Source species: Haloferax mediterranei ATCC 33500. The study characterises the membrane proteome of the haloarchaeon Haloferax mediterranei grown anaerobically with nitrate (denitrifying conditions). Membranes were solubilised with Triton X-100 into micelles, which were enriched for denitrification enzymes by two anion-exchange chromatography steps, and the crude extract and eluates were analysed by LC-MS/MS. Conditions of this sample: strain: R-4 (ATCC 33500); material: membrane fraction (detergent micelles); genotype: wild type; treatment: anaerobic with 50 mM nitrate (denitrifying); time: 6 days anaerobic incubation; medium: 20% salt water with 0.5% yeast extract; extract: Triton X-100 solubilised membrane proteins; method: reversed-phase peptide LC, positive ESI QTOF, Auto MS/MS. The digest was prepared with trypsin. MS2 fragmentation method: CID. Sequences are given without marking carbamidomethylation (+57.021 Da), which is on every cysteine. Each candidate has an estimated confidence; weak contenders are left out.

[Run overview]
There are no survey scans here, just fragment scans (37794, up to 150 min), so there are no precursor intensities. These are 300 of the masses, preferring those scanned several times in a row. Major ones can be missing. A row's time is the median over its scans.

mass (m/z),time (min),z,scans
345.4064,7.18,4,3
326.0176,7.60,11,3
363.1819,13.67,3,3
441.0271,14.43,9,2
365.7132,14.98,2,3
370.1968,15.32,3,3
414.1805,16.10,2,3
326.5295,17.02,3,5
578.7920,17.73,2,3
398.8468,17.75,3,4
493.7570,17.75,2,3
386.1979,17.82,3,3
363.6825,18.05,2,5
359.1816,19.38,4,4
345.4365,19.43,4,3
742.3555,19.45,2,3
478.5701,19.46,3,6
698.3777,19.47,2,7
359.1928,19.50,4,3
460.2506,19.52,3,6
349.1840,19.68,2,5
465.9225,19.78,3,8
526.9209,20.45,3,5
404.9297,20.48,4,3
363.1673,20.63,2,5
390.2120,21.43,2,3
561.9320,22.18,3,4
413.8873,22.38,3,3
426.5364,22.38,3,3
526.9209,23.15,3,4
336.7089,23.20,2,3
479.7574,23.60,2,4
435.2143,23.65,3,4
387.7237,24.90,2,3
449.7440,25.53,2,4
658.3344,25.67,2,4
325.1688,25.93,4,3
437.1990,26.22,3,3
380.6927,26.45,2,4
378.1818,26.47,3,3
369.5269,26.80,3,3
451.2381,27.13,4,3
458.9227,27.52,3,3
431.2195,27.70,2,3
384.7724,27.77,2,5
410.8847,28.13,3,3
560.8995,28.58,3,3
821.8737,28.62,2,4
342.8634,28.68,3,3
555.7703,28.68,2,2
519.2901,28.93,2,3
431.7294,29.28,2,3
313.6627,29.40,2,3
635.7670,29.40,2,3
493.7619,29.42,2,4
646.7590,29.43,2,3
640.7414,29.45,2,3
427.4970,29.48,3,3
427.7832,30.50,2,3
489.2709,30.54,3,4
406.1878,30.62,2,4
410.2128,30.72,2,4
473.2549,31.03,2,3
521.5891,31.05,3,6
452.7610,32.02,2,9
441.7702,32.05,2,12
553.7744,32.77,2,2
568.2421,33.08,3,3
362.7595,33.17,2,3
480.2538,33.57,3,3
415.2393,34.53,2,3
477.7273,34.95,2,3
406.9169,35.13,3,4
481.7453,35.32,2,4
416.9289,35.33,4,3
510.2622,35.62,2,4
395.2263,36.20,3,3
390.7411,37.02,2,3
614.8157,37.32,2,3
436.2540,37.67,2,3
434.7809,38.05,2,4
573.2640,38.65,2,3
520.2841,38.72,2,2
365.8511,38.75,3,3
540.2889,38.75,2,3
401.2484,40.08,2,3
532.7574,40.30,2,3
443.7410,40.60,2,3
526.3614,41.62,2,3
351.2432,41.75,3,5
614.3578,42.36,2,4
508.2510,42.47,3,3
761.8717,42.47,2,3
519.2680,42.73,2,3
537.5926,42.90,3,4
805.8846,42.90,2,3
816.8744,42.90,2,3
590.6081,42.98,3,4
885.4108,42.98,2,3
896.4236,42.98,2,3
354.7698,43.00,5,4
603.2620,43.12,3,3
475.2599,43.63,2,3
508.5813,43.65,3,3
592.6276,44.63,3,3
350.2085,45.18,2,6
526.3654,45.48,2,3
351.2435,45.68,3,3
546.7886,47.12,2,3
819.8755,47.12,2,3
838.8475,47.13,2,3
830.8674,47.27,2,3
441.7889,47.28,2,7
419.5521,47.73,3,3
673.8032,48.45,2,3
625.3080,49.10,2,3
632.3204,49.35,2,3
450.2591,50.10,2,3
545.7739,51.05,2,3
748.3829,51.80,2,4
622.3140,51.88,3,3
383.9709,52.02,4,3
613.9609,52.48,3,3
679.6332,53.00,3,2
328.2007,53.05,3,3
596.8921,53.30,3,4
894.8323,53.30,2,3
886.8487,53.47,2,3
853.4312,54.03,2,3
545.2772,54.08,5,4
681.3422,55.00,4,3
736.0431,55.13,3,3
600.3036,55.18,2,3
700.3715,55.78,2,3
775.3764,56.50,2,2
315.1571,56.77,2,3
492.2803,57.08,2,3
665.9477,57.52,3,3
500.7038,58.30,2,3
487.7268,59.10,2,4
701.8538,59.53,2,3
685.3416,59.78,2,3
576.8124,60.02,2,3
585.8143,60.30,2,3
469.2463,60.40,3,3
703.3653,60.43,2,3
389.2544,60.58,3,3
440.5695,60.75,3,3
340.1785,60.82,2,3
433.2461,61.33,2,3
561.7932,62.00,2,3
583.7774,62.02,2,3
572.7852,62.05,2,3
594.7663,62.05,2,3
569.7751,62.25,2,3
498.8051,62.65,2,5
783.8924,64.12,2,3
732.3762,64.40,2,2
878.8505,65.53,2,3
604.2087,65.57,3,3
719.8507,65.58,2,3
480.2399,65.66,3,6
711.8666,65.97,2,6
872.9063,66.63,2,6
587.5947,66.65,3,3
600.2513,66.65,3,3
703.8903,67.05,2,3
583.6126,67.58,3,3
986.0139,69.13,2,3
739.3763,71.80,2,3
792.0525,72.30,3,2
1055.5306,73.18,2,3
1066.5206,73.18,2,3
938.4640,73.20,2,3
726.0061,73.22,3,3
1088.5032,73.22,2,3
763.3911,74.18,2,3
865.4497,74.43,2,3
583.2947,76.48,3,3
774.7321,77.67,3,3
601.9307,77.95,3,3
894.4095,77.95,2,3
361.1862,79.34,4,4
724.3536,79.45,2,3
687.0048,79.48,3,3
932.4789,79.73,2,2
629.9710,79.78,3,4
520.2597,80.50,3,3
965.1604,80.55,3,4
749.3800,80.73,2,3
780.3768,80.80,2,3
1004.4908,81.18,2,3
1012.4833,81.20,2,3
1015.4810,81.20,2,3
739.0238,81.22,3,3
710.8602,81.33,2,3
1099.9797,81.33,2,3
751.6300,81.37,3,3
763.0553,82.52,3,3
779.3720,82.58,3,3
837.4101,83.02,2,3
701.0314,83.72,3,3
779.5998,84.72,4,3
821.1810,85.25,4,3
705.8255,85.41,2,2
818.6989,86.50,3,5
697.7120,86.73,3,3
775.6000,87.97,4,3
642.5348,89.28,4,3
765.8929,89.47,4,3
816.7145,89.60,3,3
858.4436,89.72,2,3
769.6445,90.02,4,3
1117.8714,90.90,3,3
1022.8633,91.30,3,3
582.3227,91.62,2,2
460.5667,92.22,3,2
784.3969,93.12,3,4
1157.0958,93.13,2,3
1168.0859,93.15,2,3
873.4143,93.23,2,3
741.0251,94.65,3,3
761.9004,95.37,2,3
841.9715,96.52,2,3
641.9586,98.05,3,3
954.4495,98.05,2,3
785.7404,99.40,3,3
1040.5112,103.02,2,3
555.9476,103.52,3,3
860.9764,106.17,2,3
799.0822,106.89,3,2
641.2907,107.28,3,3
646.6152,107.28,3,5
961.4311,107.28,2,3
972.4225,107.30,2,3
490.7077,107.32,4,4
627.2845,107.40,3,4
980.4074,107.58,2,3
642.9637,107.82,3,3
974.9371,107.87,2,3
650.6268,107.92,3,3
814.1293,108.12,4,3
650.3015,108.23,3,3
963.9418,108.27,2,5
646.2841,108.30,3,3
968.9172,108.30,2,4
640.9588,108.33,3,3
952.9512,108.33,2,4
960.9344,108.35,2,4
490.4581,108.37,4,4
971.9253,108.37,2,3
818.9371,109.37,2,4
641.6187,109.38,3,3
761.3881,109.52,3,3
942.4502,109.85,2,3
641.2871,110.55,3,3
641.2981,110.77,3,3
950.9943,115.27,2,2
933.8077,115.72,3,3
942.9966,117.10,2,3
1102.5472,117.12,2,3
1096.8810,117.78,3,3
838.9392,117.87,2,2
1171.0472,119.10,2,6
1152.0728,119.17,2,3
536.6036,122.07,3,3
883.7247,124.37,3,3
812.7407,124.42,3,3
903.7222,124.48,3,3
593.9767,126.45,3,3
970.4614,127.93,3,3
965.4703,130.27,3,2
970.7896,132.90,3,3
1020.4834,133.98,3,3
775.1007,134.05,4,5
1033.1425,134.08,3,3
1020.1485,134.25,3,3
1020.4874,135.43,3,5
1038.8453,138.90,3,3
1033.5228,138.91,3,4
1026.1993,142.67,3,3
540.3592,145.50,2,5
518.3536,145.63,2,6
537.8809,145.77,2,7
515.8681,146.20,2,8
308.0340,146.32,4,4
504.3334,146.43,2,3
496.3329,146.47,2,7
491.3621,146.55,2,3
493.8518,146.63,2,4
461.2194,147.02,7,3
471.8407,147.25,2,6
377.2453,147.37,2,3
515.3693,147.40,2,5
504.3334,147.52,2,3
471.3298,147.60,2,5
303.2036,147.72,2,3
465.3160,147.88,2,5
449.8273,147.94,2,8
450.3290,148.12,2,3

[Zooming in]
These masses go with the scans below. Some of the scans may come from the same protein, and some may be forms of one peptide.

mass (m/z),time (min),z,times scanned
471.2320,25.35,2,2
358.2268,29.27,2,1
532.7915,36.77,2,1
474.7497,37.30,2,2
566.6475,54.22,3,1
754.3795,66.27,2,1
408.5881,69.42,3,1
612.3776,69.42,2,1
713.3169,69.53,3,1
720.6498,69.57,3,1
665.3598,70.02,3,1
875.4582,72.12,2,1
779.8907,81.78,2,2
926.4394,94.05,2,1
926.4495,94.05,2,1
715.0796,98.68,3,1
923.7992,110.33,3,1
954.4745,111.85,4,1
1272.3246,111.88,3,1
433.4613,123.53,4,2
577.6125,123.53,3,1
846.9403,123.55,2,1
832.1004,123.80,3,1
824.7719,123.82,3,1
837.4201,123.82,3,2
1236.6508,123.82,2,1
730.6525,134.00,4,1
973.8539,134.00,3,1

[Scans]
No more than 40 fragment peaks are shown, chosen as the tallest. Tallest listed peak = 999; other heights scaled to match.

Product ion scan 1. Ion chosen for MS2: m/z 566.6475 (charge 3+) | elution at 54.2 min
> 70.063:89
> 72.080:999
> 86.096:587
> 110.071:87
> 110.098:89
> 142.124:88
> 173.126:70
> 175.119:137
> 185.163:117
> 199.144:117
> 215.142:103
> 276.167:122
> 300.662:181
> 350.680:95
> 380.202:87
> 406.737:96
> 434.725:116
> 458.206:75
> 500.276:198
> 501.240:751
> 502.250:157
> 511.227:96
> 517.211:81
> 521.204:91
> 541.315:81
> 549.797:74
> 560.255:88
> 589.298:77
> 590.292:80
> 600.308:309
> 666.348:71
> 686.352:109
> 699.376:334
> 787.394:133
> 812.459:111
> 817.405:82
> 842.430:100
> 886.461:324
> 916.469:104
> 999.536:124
Likeliest peptide: LRDVSDTVIVVPNDR
Confidence: 0.99
Source protein: Cell division protein FtsZ (ftsZ, Q9V2S6)
Peak assignments: 72.08 [immonium V] | 501.24 [y4] | 86.10 [immonium L/I] | 699.38 [y6] | 886.46 [b8] | 600.31 [y5] | 500.28 [b9++] | 300.66 [y5++] | 175.12 [y1] | 787.39 [b7] | 999.54 [b9] | 199.14 [internal VV] | 434.73 [b8-H2O++] | 812.46 [y7] | 686.35 [b6] | 406.74 [y7++] | 70.06 [immonium P]

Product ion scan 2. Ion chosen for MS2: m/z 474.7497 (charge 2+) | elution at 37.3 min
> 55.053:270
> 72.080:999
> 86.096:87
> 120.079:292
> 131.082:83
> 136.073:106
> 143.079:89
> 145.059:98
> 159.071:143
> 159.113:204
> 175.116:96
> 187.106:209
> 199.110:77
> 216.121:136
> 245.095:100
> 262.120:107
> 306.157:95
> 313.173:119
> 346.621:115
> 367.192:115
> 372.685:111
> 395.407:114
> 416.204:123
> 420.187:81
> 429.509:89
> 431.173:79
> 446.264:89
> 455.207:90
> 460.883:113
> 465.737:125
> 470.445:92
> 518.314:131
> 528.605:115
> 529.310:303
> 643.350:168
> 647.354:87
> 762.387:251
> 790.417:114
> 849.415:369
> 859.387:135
Likeliest peptide: VSDEVLMR
Confidence: 0.99
Source protein: Cell division protein FtsZ (ftsZ, Q9V2S6)
Peak assignments: 72.08 [immonium V] | 849.42 [y7] | 762.39 [y6] | 187.11 [b2] | 159.11 [a2] | 518.31 [y4] | 465.74 [precursor-H2O++] | 416.20 [y7-H2O++] | 372.69 [y6-H2O++] | 175.12 [y1] | 306.16 [y2] | 86.10 [immonium L/I] | 647.35 [y5] | 431.17 [b4]
Likely interfering peptide: SAFNPSGIR, charge 2, m/z 474.75; its peaks: 420.19 [b4] | 529.31 [y5] | 643.35 [y6] | 790.42 [y7]

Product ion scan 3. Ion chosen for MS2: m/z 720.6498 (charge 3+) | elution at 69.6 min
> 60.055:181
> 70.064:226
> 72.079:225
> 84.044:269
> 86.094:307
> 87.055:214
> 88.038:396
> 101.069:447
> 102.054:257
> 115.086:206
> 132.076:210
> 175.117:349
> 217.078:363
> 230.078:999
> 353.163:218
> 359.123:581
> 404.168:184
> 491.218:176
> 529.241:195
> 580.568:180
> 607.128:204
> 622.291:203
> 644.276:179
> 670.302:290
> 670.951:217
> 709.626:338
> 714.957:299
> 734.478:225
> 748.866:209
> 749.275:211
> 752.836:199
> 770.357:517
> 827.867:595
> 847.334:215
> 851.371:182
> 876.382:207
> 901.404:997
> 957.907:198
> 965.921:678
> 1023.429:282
Likeliest peptide: NDEFDSLLEQAGNQSGEER with a sodium ion in place of a proton (+21.982 Da); the site is not settled
Confidence: 0.90
Source protein: ABC-type dipeptide/oligopeptide/nickel transport system, substrate binding protein (dppA, I3R7C1)
Peak assignments: 230.08 [b2] | 901.40 [y16++] | 965.92 [y17++] | 827.87 [y15++] | 359.12 [b3] | 770.36 [y14++] | 175.12 [y1] | 86.09 [immonium L/I] | 714.96 [precursor-NH3+++] | 670.30 [y12++] | 1023.43 [y18++] | 84.04 [immonium E-H2O] | 102.05 [immonium E] | 353.16 [y6++] | 87.06 [a1] | 876.38 [y8] | 529.24 [y10-H2O++]

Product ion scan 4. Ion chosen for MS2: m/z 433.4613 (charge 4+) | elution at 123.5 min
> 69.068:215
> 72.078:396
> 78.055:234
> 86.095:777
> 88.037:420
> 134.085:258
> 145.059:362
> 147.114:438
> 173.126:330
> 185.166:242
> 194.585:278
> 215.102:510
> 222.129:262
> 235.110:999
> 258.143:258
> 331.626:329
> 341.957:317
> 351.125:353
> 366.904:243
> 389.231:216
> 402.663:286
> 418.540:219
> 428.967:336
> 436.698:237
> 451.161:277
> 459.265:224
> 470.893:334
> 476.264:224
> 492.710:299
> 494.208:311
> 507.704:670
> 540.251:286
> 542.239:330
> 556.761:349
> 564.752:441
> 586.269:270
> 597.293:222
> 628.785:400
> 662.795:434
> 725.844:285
Likeliest peptide: no confident match

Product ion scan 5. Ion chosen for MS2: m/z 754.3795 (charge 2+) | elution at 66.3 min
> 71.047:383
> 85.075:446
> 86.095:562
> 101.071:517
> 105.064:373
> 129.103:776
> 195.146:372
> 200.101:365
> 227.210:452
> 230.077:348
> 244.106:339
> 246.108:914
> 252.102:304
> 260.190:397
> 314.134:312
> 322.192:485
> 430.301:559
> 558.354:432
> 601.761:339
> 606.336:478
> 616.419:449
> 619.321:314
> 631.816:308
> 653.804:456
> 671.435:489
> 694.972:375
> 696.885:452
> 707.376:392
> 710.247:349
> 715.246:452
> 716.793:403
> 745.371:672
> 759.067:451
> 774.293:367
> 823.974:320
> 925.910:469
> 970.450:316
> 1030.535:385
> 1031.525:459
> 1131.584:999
Likeliest peptide: SGTMTDDELQAVLK
Confidence: 0.90
Source protein: Cell division protein FtsZ (ftsZ, Q9V2S6)
Peak assignments: 1131.58 [y10] | 246.11 [b3] | 129.10 [y1-H2O] | 745.37 [precursor-H2O++] | 86.10 [immonium L/I] | 430.30 [y4] | 101.07 [immonium Q] | 671.44 [y6] | 558.35 [y5] | 1030.54 [y9] | 631.82 [y11++]

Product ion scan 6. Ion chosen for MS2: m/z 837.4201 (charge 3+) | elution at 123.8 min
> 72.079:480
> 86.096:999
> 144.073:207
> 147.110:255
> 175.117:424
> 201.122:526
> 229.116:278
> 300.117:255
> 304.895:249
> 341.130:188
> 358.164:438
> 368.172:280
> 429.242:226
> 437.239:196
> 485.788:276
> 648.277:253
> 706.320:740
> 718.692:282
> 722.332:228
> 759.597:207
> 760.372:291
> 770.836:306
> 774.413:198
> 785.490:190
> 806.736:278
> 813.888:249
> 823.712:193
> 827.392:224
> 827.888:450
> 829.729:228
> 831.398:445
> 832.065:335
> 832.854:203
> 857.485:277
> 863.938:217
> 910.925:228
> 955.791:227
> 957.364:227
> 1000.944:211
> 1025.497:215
Likeliest peptide: no peptide assigned

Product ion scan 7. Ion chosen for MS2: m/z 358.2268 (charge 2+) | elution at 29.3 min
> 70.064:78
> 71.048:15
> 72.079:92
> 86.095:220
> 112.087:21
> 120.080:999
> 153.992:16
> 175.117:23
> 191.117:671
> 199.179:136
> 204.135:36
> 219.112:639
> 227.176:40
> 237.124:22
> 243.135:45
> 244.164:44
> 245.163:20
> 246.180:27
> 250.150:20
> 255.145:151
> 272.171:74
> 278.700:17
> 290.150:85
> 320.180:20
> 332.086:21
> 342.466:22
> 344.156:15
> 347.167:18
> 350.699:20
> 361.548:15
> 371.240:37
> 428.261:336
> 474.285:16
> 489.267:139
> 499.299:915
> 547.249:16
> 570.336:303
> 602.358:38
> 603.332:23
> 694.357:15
Likeliest peptide: LLDAVGK
Confidence: 0.80
Source protein: Cell division protein FtsZ (ftsZ, Q9V2S6), if the peptide is right
Peak assignments: 86.10 [immonium L/I] | 489.27 [y5] | 199.18 [a2] | 72.08 [immonium V] | 227.18 [b2] | 602.36 [y6] | 204.14 [y2]
Likely interfering peptide: FAAGVPR, charge 2, m/z 359.21; its peaks: 219.11 [b2] | 272.17 [y2] | 290.15 [b3] | 371.24 [y3] | 428.26 [y4] | 499.30 [y5] | 570.34 [y6]

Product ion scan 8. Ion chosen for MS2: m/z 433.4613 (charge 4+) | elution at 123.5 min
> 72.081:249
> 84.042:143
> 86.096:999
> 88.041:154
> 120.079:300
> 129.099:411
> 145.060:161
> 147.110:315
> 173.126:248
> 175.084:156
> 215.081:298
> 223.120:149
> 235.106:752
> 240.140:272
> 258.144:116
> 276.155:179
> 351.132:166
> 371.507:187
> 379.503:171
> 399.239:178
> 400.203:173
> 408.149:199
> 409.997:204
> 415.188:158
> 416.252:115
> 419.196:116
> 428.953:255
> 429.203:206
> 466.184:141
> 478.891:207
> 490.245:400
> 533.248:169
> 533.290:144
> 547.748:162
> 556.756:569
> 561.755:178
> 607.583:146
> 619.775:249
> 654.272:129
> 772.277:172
Likeliest peptide: DFGSLVDELLAGSIEK with a calcium ion in place of two protons (+37.947 Da); the site is not settled
Confidence: 0.40
Source protein: ABC-type dipeptide/oligopeptide/nickel transport system, substrate binding protein (dppA, I3R7C1), if the peptide is right
Peak assignments: 86.10 [immonium L/I] | 235.11 [a2] | 556.76 [y10++] | 490.25 [y9-H2O++] | 147.11 [y1] | 120.08 [immonium F] | 428.95 [precursor-H2O++++] | 72.08 [immonium V] | 429.20 [precursor-NH3++++] | 276.16 [y2] | 547.75 [y10-H2O++] | 145.06 [internal GS] | 88.04 [a1] | 533.29 [y5] | 258.14 [y2-H2O]

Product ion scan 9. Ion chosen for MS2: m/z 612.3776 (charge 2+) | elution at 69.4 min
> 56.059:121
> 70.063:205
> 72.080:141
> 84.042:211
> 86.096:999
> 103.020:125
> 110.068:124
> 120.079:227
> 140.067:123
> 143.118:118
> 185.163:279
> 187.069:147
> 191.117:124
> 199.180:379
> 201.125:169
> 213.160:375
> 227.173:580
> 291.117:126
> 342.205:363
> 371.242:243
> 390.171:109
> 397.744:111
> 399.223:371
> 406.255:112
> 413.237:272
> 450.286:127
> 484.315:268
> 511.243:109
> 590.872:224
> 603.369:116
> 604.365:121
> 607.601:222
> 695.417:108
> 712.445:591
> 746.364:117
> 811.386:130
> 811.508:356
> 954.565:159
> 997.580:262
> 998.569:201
Likeliest peptide: LLDAVGK[Carbamyl]LPVR
Confidence: 0.90
Source protein: Cell division protein FtsZ (ftsZ, Q9V2S6)
Peak assignments: 86.10 [immonium L/I] | 712.45 [y6] | 227.17 [b2] | 199.18 [a2] | 399.22 [internal LDAV] | 342.21 [b3] | 811.51 [y7] | 413.24 [b4] | 484.32 [y4] | 997.58 [y9] | 371.24 [y3] | 70.06 [immonium P] | 187.07 [internal DA] | 72.08 [immonium V] | 603.37 [precursor-H2O++] | 406.26 [y7++] | 397.74 [y7-NH3++] | 695.42 [y6-NH3]

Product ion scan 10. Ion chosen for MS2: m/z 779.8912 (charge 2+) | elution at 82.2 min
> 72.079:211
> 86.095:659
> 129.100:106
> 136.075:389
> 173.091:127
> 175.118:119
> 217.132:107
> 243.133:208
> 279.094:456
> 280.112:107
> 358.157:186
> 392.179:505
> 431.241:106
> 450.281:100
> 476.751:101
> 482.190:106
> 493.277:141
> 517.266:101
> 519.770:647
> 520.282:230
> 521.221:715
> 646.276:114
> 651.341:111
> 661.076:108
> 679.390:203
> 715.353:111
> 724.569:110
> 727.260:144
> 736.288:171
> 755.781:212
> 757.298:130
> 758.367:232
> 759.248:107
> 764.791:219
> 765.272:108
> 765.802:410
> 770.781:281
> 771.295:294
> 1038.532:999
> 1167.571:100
Likeliest peptide: YDLEPFDSVK[Carbamyl]FR
Confidence: 0.35
Source protein: ABC-type dipeptide/oligopeptide/nickel transport system, substrate binding protein (dppA, I3R7C1), if the peptide is right
Peak assignments: 1038.53 [y8] | 521.22 [b4] | 86.10 [immonium L/I] | 519.77 [y8++] | 392.18 [b3] | 279.09 [b2] | 136.08 [immonium Y] | 72.08 [immonium V] | 243.13 [internal LE] | 679.39 [y5] | 358.16 [internal DLE] | 175.12 [y1] | 1167.57 [y9]

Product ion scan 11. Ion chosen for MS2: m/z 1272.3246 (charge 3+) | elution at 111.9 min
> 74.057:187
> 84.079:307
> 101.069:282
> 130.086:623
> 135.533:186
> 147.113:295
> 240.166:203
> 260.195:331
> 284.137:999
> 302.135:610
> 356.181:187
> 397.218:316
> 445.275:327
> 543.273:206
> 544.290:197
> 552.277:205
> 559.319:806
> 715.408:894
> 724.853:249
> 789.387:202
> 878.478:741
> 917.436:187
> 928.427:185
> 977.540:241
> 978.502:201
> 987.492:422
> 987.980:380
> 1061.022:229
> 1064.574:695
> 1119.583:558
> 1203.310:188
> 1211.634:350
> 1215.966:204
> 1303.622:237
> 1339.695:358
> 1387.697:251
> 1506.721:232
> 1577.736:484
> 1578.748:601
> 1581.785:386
Likeliest peptide: EATLQEANALAHEQAPWIFLNQQFSVYGVNNAIK
Confidence: 0.99
Source protein: ABC-type dipeptide/oligopeptide/nickel transport system, substrate binding protein (dppA, I3R7C1)
Peak assignments: 284.14 [internal PW] | 715.41 [y7] | 559.32 [y5] | 878.48 [y8] | 1064.57 [y10] | 130.09 [y1-NH3] | 302.14 [b3] | 1578.75 [b15 M+1] | 1119.58 [y19++] | 1577.74 [b15] | 987.49 [b18++] | 1581.79 [y14] | 1339.70 [y12] | 1211.63 [y11] | 260.20 [y2] | 445.28 [y4] | 147.11 [y1] | 1387.70 [y24++] | 977.54 [y9] | 1506.72 [b14] | 1061.02 [b19++] | 543.27 [b5] | 789.39 [b15++] | 978.50 [b18-H2O++] | 544.29 [internal PWIF] | 928.43 [b9]

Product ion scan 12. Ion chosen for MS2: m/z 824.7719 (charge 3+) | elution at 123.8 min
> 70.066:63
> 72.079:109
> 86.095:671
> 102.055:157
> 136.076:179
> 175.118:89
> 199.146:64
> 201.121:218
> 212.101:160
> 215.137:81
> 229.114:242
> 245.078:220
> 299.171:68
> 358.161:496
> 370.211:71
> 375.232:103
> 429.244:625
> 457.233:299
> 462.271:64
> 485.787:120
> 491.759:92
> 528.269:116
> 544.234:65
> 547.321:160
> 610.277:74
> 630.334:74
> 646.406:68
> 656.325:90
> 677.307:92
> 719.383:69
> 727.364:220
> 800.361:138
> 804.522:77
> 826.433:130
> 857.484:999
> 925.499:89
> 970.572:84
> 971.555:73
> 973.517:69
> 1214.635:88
Likeliest peptide: DLEVAQAVVGYIDELPNVTATVR
Confidence: 0.99
Source protein: ABC-type dipeptide/oligopeptide/nickel transport system, substrate binding protein (dppA, I3R7C1)
Peak assignments: 857.48 [y8] | 86.10 [immonium L/I] | 429.24 [y8++] | 358.16 [b3] | 457.23 [b4] | 229.11 [b2] | 727.36 [b7] | 245.08 [internal DE] | 201.12 [a2] | 136.08 [immonium Y] | 212.10 [internal PN] | 547.32 [y5] | 102.06 [immonium E] | 826.43 [b8] | 485.79 [y9++] | 528.27 [b5] | 72.08 [immonium V] | 375.23 [y3] | 656.33 [b6] | 925.50 [b9] | 175.12 [y1] | 1214.64 [y11] | 970.57 [y9] | 370.21 [internal VAQA] | 299.17 [internal VAQ] | 199.15 [internal VV] | 70.07 [immonium P]

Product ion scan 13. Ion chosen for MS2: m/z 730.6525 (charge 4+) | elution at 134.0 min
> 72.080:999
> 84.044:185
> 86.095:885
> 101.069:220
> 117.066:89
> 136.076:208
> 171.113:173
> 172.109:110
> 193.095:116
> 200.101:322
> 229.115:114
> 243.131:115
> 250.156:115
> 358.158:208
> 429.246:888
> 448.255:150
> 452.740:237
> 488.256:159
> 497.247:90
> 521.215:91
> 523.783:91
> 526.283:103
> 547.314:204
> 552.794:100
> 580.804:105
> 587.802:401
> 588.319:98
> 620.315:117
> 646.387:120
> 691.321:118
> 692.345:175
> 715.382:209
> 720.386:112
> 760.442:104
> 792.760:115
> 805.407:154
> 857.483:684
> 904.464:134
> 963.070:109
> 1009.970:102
Likeliest peptide: [Carbamyl]-YLKDLEVAQAVVGYIDELPNVTATVR
Confidence: 0.35
Source protein: ABC-type dipeptide/oligopeptide/nickel transport system, substrate binding protein (dppA, I3R7C1), if the peptide is right
Peak assignments: 72.08 [immonium V] | 429.25 [y8++] | 86.10 [immonium L/I] | 857.48 [y8] | 587.80 [b10++] | 200.10 [internal AQ] | 452.74 [b7++] | 101.07 [immonium Q] | 715.38 [b13++] | 136.08 [immonium Y] | 358.16 [internal DLE] | 547.31 [y5] | 84.04 [immonium E-H2O] | 171.11 [internal VA] | 488.26 [b8++] | 805.41 [b6] | 448.26 [b3] | 904.46 [b7] | 646.39 [y6] | 243.13 [internal LE] | 172.11 [internal AQ-CO] | 760.44 [y7]

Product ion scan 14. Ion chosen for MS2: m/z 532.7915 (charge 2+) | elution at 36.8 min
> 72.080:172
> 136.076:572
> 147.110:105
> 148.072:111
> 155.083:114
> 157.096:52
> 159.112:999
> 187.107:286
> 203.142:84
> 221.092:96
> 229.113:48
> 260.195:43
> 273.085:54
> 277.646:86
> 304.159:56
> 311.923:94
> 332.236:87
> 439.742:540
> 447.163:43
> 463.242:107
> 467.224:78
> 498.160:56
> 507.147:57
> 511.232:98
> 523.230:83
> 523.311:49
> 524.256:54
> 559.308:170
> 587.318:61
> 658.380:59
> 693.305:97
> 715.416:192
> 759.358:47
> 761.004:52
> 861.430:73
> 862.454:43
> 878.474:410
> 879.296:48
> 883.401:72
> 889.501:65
Against scan 11, this peptide measures about 2750.38 Da lighter. The peaks in common include scan 11's y2, y7 and y8.
Likeliest peptide: SVYGVNNAIK
Confidence: 0.65
Source protein: ABC-type dipeptide/oligopeptide/nickel transport system, substrate binding protein (dppA, I3R7C1), if the peptide is right
Peak assignments: 159.11 [a2] | 136.08 [immonium Y] | 439.74 [y8++] | 878.47 [y8] | 187.11 [b2] | 715.42 [y7] | 72.08 [immonium V] | 221.09 [internal YG] | 861.43 [y8-NH3] | 658.38 [y6] | 157.10 [internal GV] | 260.20 [y2]

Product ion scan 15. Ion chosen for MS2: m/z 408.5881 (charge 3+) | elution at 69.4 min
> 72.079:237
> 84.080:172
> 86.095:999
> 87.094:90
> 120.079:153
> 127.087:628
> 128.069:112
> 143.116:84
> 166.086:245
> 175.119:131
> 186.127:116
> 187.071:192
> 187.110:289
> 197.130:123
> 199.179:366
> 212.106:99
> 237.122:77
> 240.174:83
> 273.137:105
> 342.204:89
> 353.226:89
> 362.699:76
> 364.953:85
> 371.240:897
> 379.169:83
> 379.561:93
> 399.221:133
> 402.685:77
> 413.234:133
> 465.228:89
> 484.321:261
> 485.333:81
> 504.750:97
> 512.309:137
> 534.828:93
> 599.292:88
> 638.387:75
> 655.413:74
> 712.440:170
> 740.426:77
Same neutral mass as scan 9, at another charge and at about the same time. The peaks in common include that scan's b3, b4, y3, y4 and y6.
Likeliest peptide: LLDAVGK[Carbamyl]LPVR
Confidence: 0.90
Source protein: Cell division protein FtsZ (ftsZ, Q9V2S6)
Peak assignments: 86.10 [immonium L/I] | 371.24 [y3] | 199.18 [a2] | 484.32 [y4] | 72.08 [immonium V] | 187.07 [internal DA] | 712.44 [y6] | 512.31 [b5] | 413.23 [b4] | 399.22 [internal LDAV] | 175.12 [y1] | 197.13 [internal PV] | 186.13 [y3++] | 342.20 [b3] | 353.23 [y3-H2O] | 740.43 [b7] | 638.39 [y5-NH3] | 655.41 [y5]

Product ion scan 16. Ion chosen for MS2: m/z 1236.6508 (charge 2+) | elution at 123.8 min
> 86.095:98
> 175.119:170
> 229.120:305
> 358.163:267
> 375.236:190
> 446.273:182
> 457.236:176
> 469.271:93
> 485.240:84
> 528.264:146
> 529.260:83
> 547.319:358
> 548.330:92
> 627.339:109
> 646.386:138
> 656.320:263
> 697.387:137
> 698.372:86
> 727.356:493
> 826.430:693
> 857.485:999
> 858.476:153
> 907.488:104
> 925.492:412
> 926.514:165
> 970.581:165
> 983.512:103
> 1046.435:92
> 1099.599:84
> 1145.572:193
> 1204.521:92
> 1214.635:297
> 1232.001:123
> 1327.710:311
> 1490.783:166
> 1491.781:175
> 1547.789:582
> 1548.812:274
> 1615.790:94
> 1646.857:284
Same neutral mass as scan 12, at another charge and at about the same time. Recurring here: scan 12's b8, b9, y1, y3, y5, y8, y9 and y11.
Likeliest peptide: DLEVAQAVVGYIDELPNVTATVR
Confidence: 0.99
Source protein: ABC-type dipeptide/oligopeptide/nickel transport system, substrate binding protein (dppA, I3R7C1)
Peak assignments: 857.49 [y8] | 826.43 [b8] | 1547.79 [y14] | 727.36 [b7] | 925.49 [b9] | 547.32 [y5] | 1327.71 [y12] | 229.12 [b2] | 1214.64 [y11] | 1646.86 [y15] | 358.16 [b3] | 656.32 [b6] | 1145.57 [b11] | 375.24 [y3] | 446.27 [y4] | 457.24 [b4] | 1491.78 [y13 M+1] | 175.12 [y1] | 1490.78 [y13] | 970.58 [y9] | 528.26 [b5] | 646.39 [y6] | 907.49 [b9-H2O] | 86.10 [immonium L/I] | 1615.79 [b15] | 1099.60 [y10]

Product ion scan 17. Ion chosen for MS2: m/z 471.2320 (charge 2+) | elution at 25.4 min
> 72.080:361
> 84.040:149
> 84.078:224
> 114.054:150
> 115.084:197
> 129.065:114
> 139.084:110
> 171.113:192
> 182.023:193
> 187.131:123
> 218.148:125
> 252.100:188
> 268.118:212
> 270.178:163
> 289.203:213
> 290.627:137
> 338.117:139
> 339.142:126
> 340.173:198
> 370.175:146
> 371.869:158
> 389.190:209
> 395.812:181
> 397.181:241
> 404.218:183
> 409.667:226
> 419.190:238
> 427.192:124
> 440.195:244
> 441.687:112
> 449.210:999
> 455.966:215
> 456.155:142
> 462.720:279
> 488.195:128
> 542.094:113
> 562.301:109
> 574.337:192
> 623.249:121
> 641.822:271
Likeliest peptide: unassigned

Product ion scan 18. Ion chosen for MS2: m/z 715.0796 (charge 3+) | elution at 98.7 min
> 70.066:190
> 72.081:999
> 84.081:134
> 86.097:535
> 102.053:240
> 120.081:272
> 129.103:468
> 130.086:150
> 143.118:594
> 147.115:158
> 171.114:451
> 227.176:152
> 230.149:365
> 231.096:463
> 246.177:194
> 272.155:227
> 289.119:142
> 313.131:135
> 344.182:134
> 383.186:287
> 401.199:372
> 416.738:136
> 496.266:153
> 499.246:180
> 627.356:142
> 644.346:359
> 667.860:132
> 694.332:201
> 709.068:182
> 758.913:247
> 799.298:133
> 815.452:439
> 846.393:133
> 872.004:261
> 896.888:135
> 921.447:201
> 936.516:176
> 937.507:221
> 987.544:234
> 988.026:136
Likeliest peptide: GITELITKPGLVNLDFADVK
Confidence: 0.90
Source protein: Cell division protein FtsZ (ftsZ, Q9V2S6)
Peak assignments: 72.08 [immonium V] | 143.12 [a2] | 86.10 [immonium L/I] | 231.10 [internal TE] | 171.11 [b2] | 815.45 [y15++] | 401.20 [b4] | 230.15 [internal TK] | 644.35 [y12++] | 383.19 [b4-H2O] | 120.08 [immonium F] | 872.00 [y16++] | 758.91 [y14++] | 102.05 [immonium E] | 272.16 [b3] | 921.45 [y8] | 694.33 [y6] | 246.18 [y2] | 70.07 [immonium P] | 709.07 [precursor-H2O+++] | 936.52 [y17++] | 147.12 [y1] | 496.27 [b5-H2O] | 130.09 [y1-NH3] | 627.36 [b6] | 84.08 [immonium K-NH3] | 344.18 [y3-NH3]

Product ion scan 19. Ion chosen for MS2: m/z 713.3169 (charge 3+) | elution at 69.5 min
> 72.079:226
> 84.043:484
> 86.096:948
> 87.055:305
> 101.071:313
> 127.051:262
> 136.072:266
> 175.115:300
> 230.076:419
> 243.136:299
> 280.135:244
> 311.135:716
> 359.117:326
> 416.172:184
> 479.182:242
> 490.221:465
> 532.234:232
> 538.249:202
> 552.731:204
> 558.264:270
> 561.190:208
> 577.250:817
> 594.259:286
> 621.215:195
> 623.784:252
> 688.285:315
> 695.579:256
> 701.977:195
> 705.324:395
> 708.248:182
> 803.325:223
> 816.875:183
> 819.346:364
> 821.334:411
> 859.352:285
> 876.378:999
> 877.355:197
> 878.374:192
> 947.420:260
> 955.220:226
Compared with scan 3, the neutral mass is about 22.00 Da lighter. The peaks in common include that scan's b2, b3 and y8. Moved by the same mass, divided by the ion's charge: scan 3's y15++ to 816.88.
Likeliest peptide: NDEFDSLLEQAGNQSGEER
Confidence: 0.99
Source protein: ABC-type dipeptide/oligopeptide/nickel transport system, substrate binding protein (dppA, I3R7C1)
Peak assignments: 876.38 [y8] | 86.10 [immonium L/I] | 577.25 [y5] | 490.22 [y4] | 230.08 [b2] | 821.33 [b7] | 705.32 [y6] | 819.35 [y7] | 359.12 [b3] | 688.29 [y6-NH3] | 101.07 [immonium Q] | 87.06 [a1] | 243.14 [internal LE] | 594.26 [y11-NH3++] | 859.35 [y8-NH3] | 947.42 [y9] | 803.33 [b7-H2O] | 538.25 [y10++] | 621.22 [b5] | 416.17 [y3-NH3] | 816.88 [y15++] | 708.25 [b6]

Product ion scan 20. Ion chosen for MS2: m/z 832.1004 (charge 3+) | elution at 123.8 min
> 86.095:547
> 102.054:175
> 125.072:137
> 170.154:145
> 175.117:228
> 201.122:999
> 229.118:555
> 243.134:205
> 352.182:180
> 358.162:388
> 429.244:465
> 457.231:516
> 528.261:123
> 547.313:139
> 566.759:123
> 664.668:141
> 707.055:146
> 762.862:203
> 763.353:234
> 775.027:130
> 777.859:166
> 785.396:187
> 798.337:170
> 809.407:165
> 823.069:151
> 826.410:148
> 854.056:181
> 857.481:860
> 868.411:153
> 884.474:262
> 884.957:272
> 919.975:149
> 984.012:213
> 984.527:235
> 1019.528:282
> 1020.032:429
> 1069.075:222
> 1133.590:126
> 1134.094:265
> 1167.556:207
Likeliest peptide: DLEVAQAVVGYIDELPNVTATVR and a sodium ion in place of a proton (+21.982 Da), position not fixed by the fragments
Confidence: 0.40
Source protein: ABC-type dipeptide/oligopeptide/nickel transport system, substrate binding protein (dppA, I3R7C1), if the peptide is right
Peak assignments: 201.12 [a2] | 857.48 [y8] | 229.12 [b2] | 86.10 [immonium L/I] | 457.23 [b4] | 429.24 [y8++] | 1020.03 [y19++ M+1] | 358.16 [b3] | 1019.53 [y19++] | 1134.09 [y21++ M+1] | 884.47 [y16++] | 175.12 [y1] | 1069.08 [y20++] | 984.01 [y18++] | 243.13 [internal LE] | 785.40 [y14++] | 102.05 [immonium E] | 809.41 [b8-NH3] | 919.98 [y17++] | 826.41 [precursor-NH3+++] | 547.31 [y5] | 1133.59 [y21++] | 528.26 [b5]

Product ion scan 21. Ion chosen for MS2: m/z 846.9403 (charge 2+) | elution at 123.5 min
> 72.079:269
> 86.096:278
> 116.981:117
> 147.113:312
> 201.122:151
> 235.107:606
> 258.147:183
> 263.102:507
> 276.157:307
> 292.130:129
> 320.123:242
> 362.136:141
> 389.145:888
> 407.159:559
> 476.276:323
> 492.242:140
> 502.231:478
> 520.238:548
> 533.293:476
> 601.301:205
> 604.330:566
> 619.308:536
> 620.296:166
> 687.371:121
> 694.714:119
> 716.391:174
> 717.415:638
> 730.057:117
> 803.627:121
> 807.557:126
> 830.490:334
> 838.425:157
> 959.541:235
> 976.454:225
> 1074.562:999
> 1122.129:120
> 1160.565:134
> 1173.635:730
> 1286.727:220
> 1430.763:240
Likeliest peptide: DFGSLVDELLAGSIEK
Confidence: 0.99
Source protein: ABC-type dipeptide/oligopeptide/nickel transport system, substrate binding protein (dppA, I3R7C1)
Peak assignments: 1074.56 [y10] | 389.15 [b4-H2O] | 1173.64 [y11] | 717.42 [y7] | 235.11 [a2] | 604.33 [y6] | 407.16 [b4] | 520.24 [b5] | 619.31 [b6] | 263.10 [b2] | 502.23 [b5-H2O] | 533.29 [y5] | 830.49 [y8] | 476.28 [y4] | 147.11 [y1] | 276.16 [y2] | 86.10 [immonium L/I] | 72.08 [immonium V] | 320.12 [b3] | 1430.76 [y14] | 959.54 [y9] | 976.45 [b9] | 1286.73 [y12] | 601.30 [b6-H2O] | 258.15 [y2-H2O] | 838.43 [precursor-NH3++] | 201.12 [internal SL] | 492.24 [a5] | 1160.57 [b11] | 292.13 [a3] | 687.37 [y13++]

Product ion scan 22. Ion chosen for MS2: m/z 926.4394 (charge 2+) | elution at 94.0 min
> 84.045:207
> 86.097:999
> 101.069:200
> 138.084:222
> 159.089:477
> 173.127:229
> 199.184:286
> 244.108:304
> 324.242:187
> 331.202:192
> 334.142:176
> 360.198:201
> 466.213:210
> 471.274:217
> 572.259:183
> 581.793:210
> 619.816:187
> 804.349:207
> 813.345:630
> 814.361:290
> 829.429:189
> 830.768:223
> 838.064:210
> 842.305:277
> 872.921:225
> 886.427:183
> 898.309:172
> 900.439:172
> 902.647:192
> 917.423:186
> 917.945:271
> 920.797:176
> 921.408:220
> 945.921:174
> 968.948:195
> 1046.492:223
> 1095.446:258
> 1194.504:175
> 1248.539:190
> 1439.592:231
Likeliest peptide: IIWGTSVDDELEGMMR
Confidence: 0.90
Source protein: Cell division protein FtsZ (ftsZ, Q9V2S6)
Peak assignments: 86.10 [immonium L/I] | 813.35 [y14++] | 159.09 [immonium W] | 199.18 [a2] | 1095.45 [y9] | 1439.59 [y13] | 84.05 [immonium E-H2O] | 804.35 [y14-H2O++] | 917.42 [precursor-H2O++] | 1194.50 [y10]

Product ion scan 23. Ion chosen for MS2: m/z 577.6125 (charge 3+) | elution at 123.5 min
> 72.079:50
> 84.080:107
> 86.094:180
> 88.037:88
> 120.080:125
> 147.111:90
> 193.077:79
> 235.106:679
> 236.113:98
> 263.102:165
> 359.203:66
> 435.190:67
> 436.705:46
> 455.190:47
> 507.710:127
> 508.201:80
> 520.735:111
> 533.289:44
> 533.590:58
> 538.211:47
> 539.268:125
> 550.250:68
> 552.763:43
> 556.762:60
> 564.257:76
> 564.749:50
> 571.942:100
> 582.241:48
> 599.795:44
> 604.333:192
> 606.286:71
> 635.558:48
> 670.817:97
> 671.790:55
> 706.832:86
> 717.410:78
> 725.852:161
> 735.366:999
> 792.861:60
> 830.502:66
Relative to scan 21, the neutral mass is about 37.95 Da heavier. Shared peaks include scan 21's b2, y1, y5, y6, y7 and y8.
Likeliest peptide: DFGSLVDELLAGSIEK with a calcium ion in place of two protons (+37.947 Da) (unlocalised)
Confidence: 0.90
Source protein: ABC-type dipeptide/oligopeptide/nickel transport system, substrate binding protein (dppA, I3R7C1)
Peak assignments: 235.11 [a2] | 604.33 [y6] | 86.09 [immonium L/I] | 263.10 [b2] | 725.85 [y14-H2O++] | 120.08 [immonium F] | 539.27 [y15+++] | 84.08 [immonium K-NH3] | 571.94 [precursor-NH3+++] | 147.11 [y1] | 717.41 [y7] | 606.29 [y11++] | 830.50 [y8] | 556.76 [y10++] | 72.08 [immonium V] | 533.29 [y5]

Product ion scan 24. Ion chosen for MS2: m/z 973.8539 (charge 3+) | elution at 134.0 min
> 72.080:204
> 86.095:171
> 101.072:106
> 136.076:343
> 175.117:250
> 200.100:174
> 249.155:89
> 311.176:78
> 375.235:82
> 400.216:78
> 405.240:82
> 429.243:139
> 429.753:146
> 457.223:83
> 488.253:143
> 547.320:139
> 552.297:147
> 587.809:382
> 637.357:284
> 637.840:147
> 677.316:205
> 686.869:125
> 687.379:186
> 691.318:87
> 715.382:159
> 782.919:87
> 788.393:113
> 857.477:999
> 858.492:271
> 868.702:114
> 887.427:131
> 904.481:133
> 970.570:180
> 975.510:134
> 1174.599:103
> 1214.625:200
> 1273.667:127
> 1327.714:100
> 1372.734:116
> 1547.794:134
Compared with scan 12, this peptide measures about 447.25 Da heavier. Recurring here: that scan's y1, y3, y5, y8, y8++, y9 and y11. Moved by the same mass: that scan's b4 to 904.48 (b7 here), b5 to 975.51 (b8 here), b7 to 1174.60 (b10 here), b8 to 1273.67 (b11 here), b9 to 1372.73 (b12 here).
Likeliest peptide: [Carbamyl]-YLKDLEVAQAVVGYIDELPNVTATVR
Confidence: 0.55
Source protein: ABC-type dipeptide/oligopeptide/nickel transport system, substrate binding protein (dppA, I3R7C1), if the peptide is right
Peak assignments: 857.48 [y8] | 587.81 [b10++] | 136.08 [immonium Y] | 175.12 [y1] | 72.08 [immonium V] | 1214.63 [y11] | 970.57 [y9] | 200.10 [internal AQ] | 86.10 [immonium L/I] | 715.38 [b13++] | 488.25 [b8++] | 547.32 [y5] | 429.24 [y8++] | 1547.79 [y14] | 975.51 [b8] | 904.48 [b7] | 1273.67 [b11] | 686.87 [b12++] | 1372.73 [b12] | 788.39 [b14-NH3++] | 101.07 [immonium Q] | 1174.60 [b10] | 1327.71 [y12] | 457.22 [internal DLEV] | 375.24 [y3]

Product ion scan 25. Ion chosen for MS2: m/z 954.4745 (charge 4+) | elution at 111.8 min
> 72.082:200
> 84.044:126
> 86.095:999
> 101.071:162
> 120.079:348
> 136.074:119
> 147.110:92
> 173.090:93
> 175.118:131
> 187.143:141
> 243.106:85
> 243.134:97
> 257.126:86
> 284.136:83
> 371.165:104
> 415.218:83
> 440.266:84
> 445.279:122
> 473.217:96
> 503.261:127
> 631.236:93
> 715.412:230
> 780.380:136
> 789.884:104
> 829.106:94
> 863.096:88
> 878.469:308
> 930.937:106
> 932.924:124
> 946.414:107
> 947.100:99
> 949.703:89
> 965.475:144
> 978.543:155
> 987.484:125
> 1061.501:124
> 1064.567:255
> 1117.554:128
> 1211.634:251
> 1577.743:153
Same neutral mass as scan 11, at another charge and at about the same time. The peaks in common include that scan's b15, b18++, y1, y4, y7, y8, y10 and y11.
Likeliest peptide: EATLQEANALAHEQAPWIFLNQQFSVYGVNNAIK
Confidence: 0.90
Source protein: ABC-type dipeptide/oligopeptide/nickel transport system, substrate binding protein (dppA, I3R7C1)
Peak assignments: 86.10 [immonium L/I] | 120.08 [immonium F] | 878.47 [y8] | 1064.57 [y10] | 1211.63 [y11] | 715.41 [y7] | 72.08 [immonium V] | 101.07 [immonium Q] | 1577.74 [b15] | 780.38 [b15-H2O++] | 1117.55 [b20++] | 503.26 [internal FLNQ] | 84.04 [immonium E-H2O] | 987.48 [b18++] | 445.28 [y4] | 136.07 [immonium Y] | 930.94 [b17++] | 371.17 [internal NQQ] | 173.09 [a2] | 147.11 [y1] | 243.11 [internal NQ] | 284.14 [internal PW] | 415.22 [b4]

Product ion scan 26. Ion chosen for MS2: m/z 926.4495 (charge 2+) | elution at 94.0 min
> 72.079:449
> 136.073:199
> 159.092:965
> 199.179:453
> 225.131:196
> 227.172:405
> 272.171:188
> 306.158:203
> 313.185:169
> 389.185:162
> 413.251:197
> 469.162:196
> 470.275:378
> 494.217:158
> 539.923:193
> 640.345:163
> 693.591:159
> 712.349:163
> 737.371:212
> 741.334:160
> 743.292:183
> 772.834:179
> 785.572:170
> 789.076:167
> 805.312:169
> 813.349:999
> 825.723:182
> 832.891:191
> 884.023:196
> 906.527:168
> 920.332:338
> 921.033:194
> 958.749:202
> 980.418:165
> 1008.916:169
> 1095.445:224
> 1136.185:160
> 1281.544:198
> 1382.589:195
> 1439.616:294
Same precursor as scan 22 and at about the same time. Shared peaks include that scan's y9, y13 and y14++.
Likeliest peptide: IIWGTSVDDELEGMMR
Confidence: 0.90
Source protein: Cell division protein FtsZ (ftsZ, Q9V2S6)
Peak assignments: 813.35 [y14++] | 159.09 [immonium W] | 199.18 [a2] | 72.08 [immonium V] | 227.17 [b2] | 470.28 [b4] | 1439.62 [y13] | 1095.45 [y9] | 306.16 [y2] | 1281.54 [y11] | 413.25 [b3] | 1382.59 [y12] | 980.42 [y8] | 640.35 [b6-H2O] | 494.22 [y4]

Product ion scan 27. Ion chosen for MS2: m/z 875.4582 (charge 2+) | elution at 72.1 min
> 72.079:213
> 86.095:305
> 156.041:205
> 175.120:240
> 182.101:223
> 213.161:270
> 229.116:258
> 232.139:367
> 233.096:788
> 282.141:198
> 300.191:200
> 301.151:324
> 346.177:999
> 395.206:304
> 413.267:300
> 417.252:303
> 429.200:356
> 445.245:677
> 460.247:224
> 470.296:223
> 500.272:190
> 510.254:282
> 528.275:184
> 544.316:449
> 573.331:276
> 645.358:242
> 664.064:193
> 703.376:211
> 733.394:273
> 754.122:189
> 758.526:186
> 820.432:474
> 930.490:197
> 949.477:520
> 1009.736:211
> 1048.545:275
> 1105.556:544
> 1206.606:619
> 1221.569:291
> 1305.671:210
Likeliest peptide: TMIVVTGVESPQIYGR
Confidence: 0.90
Source protein: Cell division protein FtsZ (ftsZ, Q9V2S6)
Peak assignments: 346.18 [b3] | 233.10 [b2] | 445.25 [b4] | 1206.61 [y11] | 1105.56 [y10] | 949.48 [y8] | 820.43 [y7] | 544.32 [b5] | 232.14 [y2] | 86.10 [immonium L/I] | 395.21 [y3] | 417.25 [a4] | 1048.55 [y9] | 733.39 [y6] | 213.16 [internal IV] | 229.12 [internal VE] | 645.36 [b6] | 175.12 [y1] | 72.08 [immonium V] | 1305.67 [y12] | 300.19 [internal VVT] | 930.49 [b9]

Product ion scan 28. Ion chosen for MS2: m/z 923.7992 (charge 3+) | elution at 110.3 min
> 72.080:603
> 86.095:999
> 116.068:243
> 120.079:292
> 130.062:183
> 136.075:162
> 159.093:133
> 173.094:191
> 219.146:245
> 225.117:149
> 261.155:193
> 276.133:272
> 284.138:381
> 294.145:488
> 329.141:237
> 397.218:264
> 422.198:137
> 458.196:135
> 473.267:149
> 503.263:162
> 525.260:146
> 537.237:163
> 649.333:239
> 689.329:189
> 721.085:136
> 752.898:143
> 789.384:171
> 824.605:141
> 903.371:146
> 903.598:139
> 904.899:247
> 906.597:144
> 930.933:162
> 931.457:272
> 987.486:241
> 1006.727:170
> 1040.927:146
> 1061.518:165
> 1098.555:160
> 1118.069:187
Likeliest peptide: EATLQEANALAHEQAPWIFLNQQF
Confidence: 0.85
Source protein: ABC-type dipeptide/oligopeptide/nickel transport system, substrate binding protein (dppA, I3R7C1)
Peak assignments: 86.10 [immonium L/I] | 294.15 [y2] | 120.08 [immonium F] | 276.13 [y2-H2O] | 987.49 [b18++] | 649.33 [y5] | 173.09 [a2] | 789.38 [b15++] | 503.26 [internal FLNQ] | 930.93 [b17++] | 525.26 [b5-H2O] | 422.20 [y3] | 159.09 [immonium W]

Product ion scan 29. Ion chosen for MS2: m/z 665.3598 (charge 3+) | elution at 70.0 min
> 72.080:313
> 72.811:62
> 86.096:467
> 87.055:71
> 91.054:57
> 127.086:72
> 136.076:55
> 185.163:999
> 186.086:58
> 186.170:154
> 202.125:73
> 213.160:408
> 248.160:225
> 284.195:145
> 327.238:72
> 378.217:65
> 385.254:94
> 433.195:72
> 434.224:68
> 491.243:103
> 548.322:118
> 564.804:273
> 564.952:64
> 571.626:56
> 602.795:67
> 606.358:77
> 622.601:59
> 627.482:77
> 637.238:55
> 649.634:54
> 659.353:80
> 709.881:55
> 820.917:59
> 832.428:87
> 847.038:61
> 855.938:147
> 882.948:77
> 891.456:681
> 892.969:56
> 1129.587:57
Likeliest peptide: LVAANTDVQHLVEIGADTK
Confidence: 0.90
Source protein: Cell division protein FtsZ (ftsZ, Q9V2S6)
Peak assignments: 185.16 [a2] | 891.46 [y17++] | 86.10 [immonium L/I] | 213.16 [b2] | 72.08 [immonium V] | 248.16 [y2] | 855.94 [y16++] | 284.20 [b3] | 491.24 [y5] | 832.43 [y8] | 659.35 [precursor-H2O+++] | 882.95 [y17-NH3++] | 87.06 [immonium N] | 434.22 [y4] | 186.09 [internal AN]

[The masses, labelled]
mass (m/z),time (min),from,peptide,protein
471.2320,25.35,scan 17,no label,-
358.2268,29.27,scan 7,LLDAVGK (uncertain),"ftsZ, if the peptide is right"
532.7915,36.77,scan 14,SVYGVNNAIK (uncertain),"dppA, if the peptide is right"
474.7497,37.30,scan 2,VSDEVLMR,ftsZ
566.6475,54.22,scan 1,LRDVSDTVIVVPNDR,ftsZ
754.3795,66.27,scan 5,SGTMTDDELQAVLK,ftsZ
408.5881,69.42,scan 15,LLDAVGK[Carbamyl]LPVR,ftsZ
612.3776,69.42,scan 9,LLDAVGK[Carbamyl]LPVR,ftsZ
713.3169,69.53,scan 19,NDEFDSLLEQAGNQSGEER,dppA
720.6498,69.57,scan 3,"NDEFDSLLEQAGNQSGEER plus a sodium ion in place of a proton (+21.982 Da), site not determined",dppA
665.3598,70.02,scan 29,LVAANTDVQHLVEIGADTK,ftsZ
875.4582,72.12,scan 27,TMIVVTGVESPQIYGR,ftsZ
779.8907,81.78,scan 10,YDLEPFDSVK[Carbamyl]FR (only a guess),"dppA, if the peptide is right"
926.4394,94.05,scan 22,IIWGTSVDDELEGMMR,ftsZ
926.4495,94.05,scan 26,IIWGTSVDDELEGMMR,ftsZ
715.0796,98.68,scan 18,GITELITKPGLVNLDFADVK,ftsZ
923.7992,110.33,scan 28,EATLQEANALAHEQAPWIFLNQQF,dppA
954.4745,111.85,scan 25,EATLQEANALAHEQAPWIFLNQQFSVYGVNNAIK,dppA
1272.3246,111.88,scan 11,EATLQEANALAHEQAPWIFLNQQFSVYGVNNAIK,dppA
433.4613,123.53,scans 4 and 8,DFGSLVDELLAGSIEK + a calcium ion in place of two protons (+37.947 Da) (site open) (only a guess),"dppA, if the peptide is right"
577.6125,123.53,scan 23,"DFGSLVDELLAGSIEK, carrying a calcium ion in place of two protons (+37.947 Da) at an undetermined site",dppA
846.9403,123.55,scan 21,DFGSLVDELLAGSIEK,dppA
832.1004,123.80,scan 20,DLEVAQAVVGYIDELPNVTATVR with a sodium ion in place of a proton (+21.982 Da) (unlocalised) (only a guess),"dppA, if the peptide is right"
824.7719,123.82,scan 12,DLEVAQAVVGYIDELPNVTATVR,dppA
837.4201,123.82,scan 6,no label,-
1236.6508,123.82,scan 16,DLEVAQAVVGYIDELPNVTATVR,dppA
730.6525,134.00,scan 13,[Carbamyl]-YLKDLEVAQAVVGYIDELPNVTATVR (only a guess),"dppA, if the peptide is right"
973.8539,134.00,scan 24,[Carbamyl]-YLKDLEVAQAVVGYIDELPNVTATVR (uncertain),"dppA, if the peptide is right"

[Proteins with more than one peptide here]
- Scans 1, 2, 5, 9, 15, 18, 22, 26, 27 and 29: 8 peptides of Cell division protein FtsZ (ftsZ, Q9V2S6). These scans cover residues 31-44, 76-94, 190-215, 220-227, 231-250 and 327-358 of its 377 residues. Scan 7 may belong here too.
- Scans 3, 11, 12, 16, 19, 21, 23, 25 and 28: 5 peptides of ABC-type dipeptide/oligopeptide/nickel transport system, substrate binding protein (dppA, I3R7C1). These scans cover residues 397-419, 422-437 and 472-524 of its 541 residues. Scans 8, 10, 13, 14, 20 and 24 may belong here too.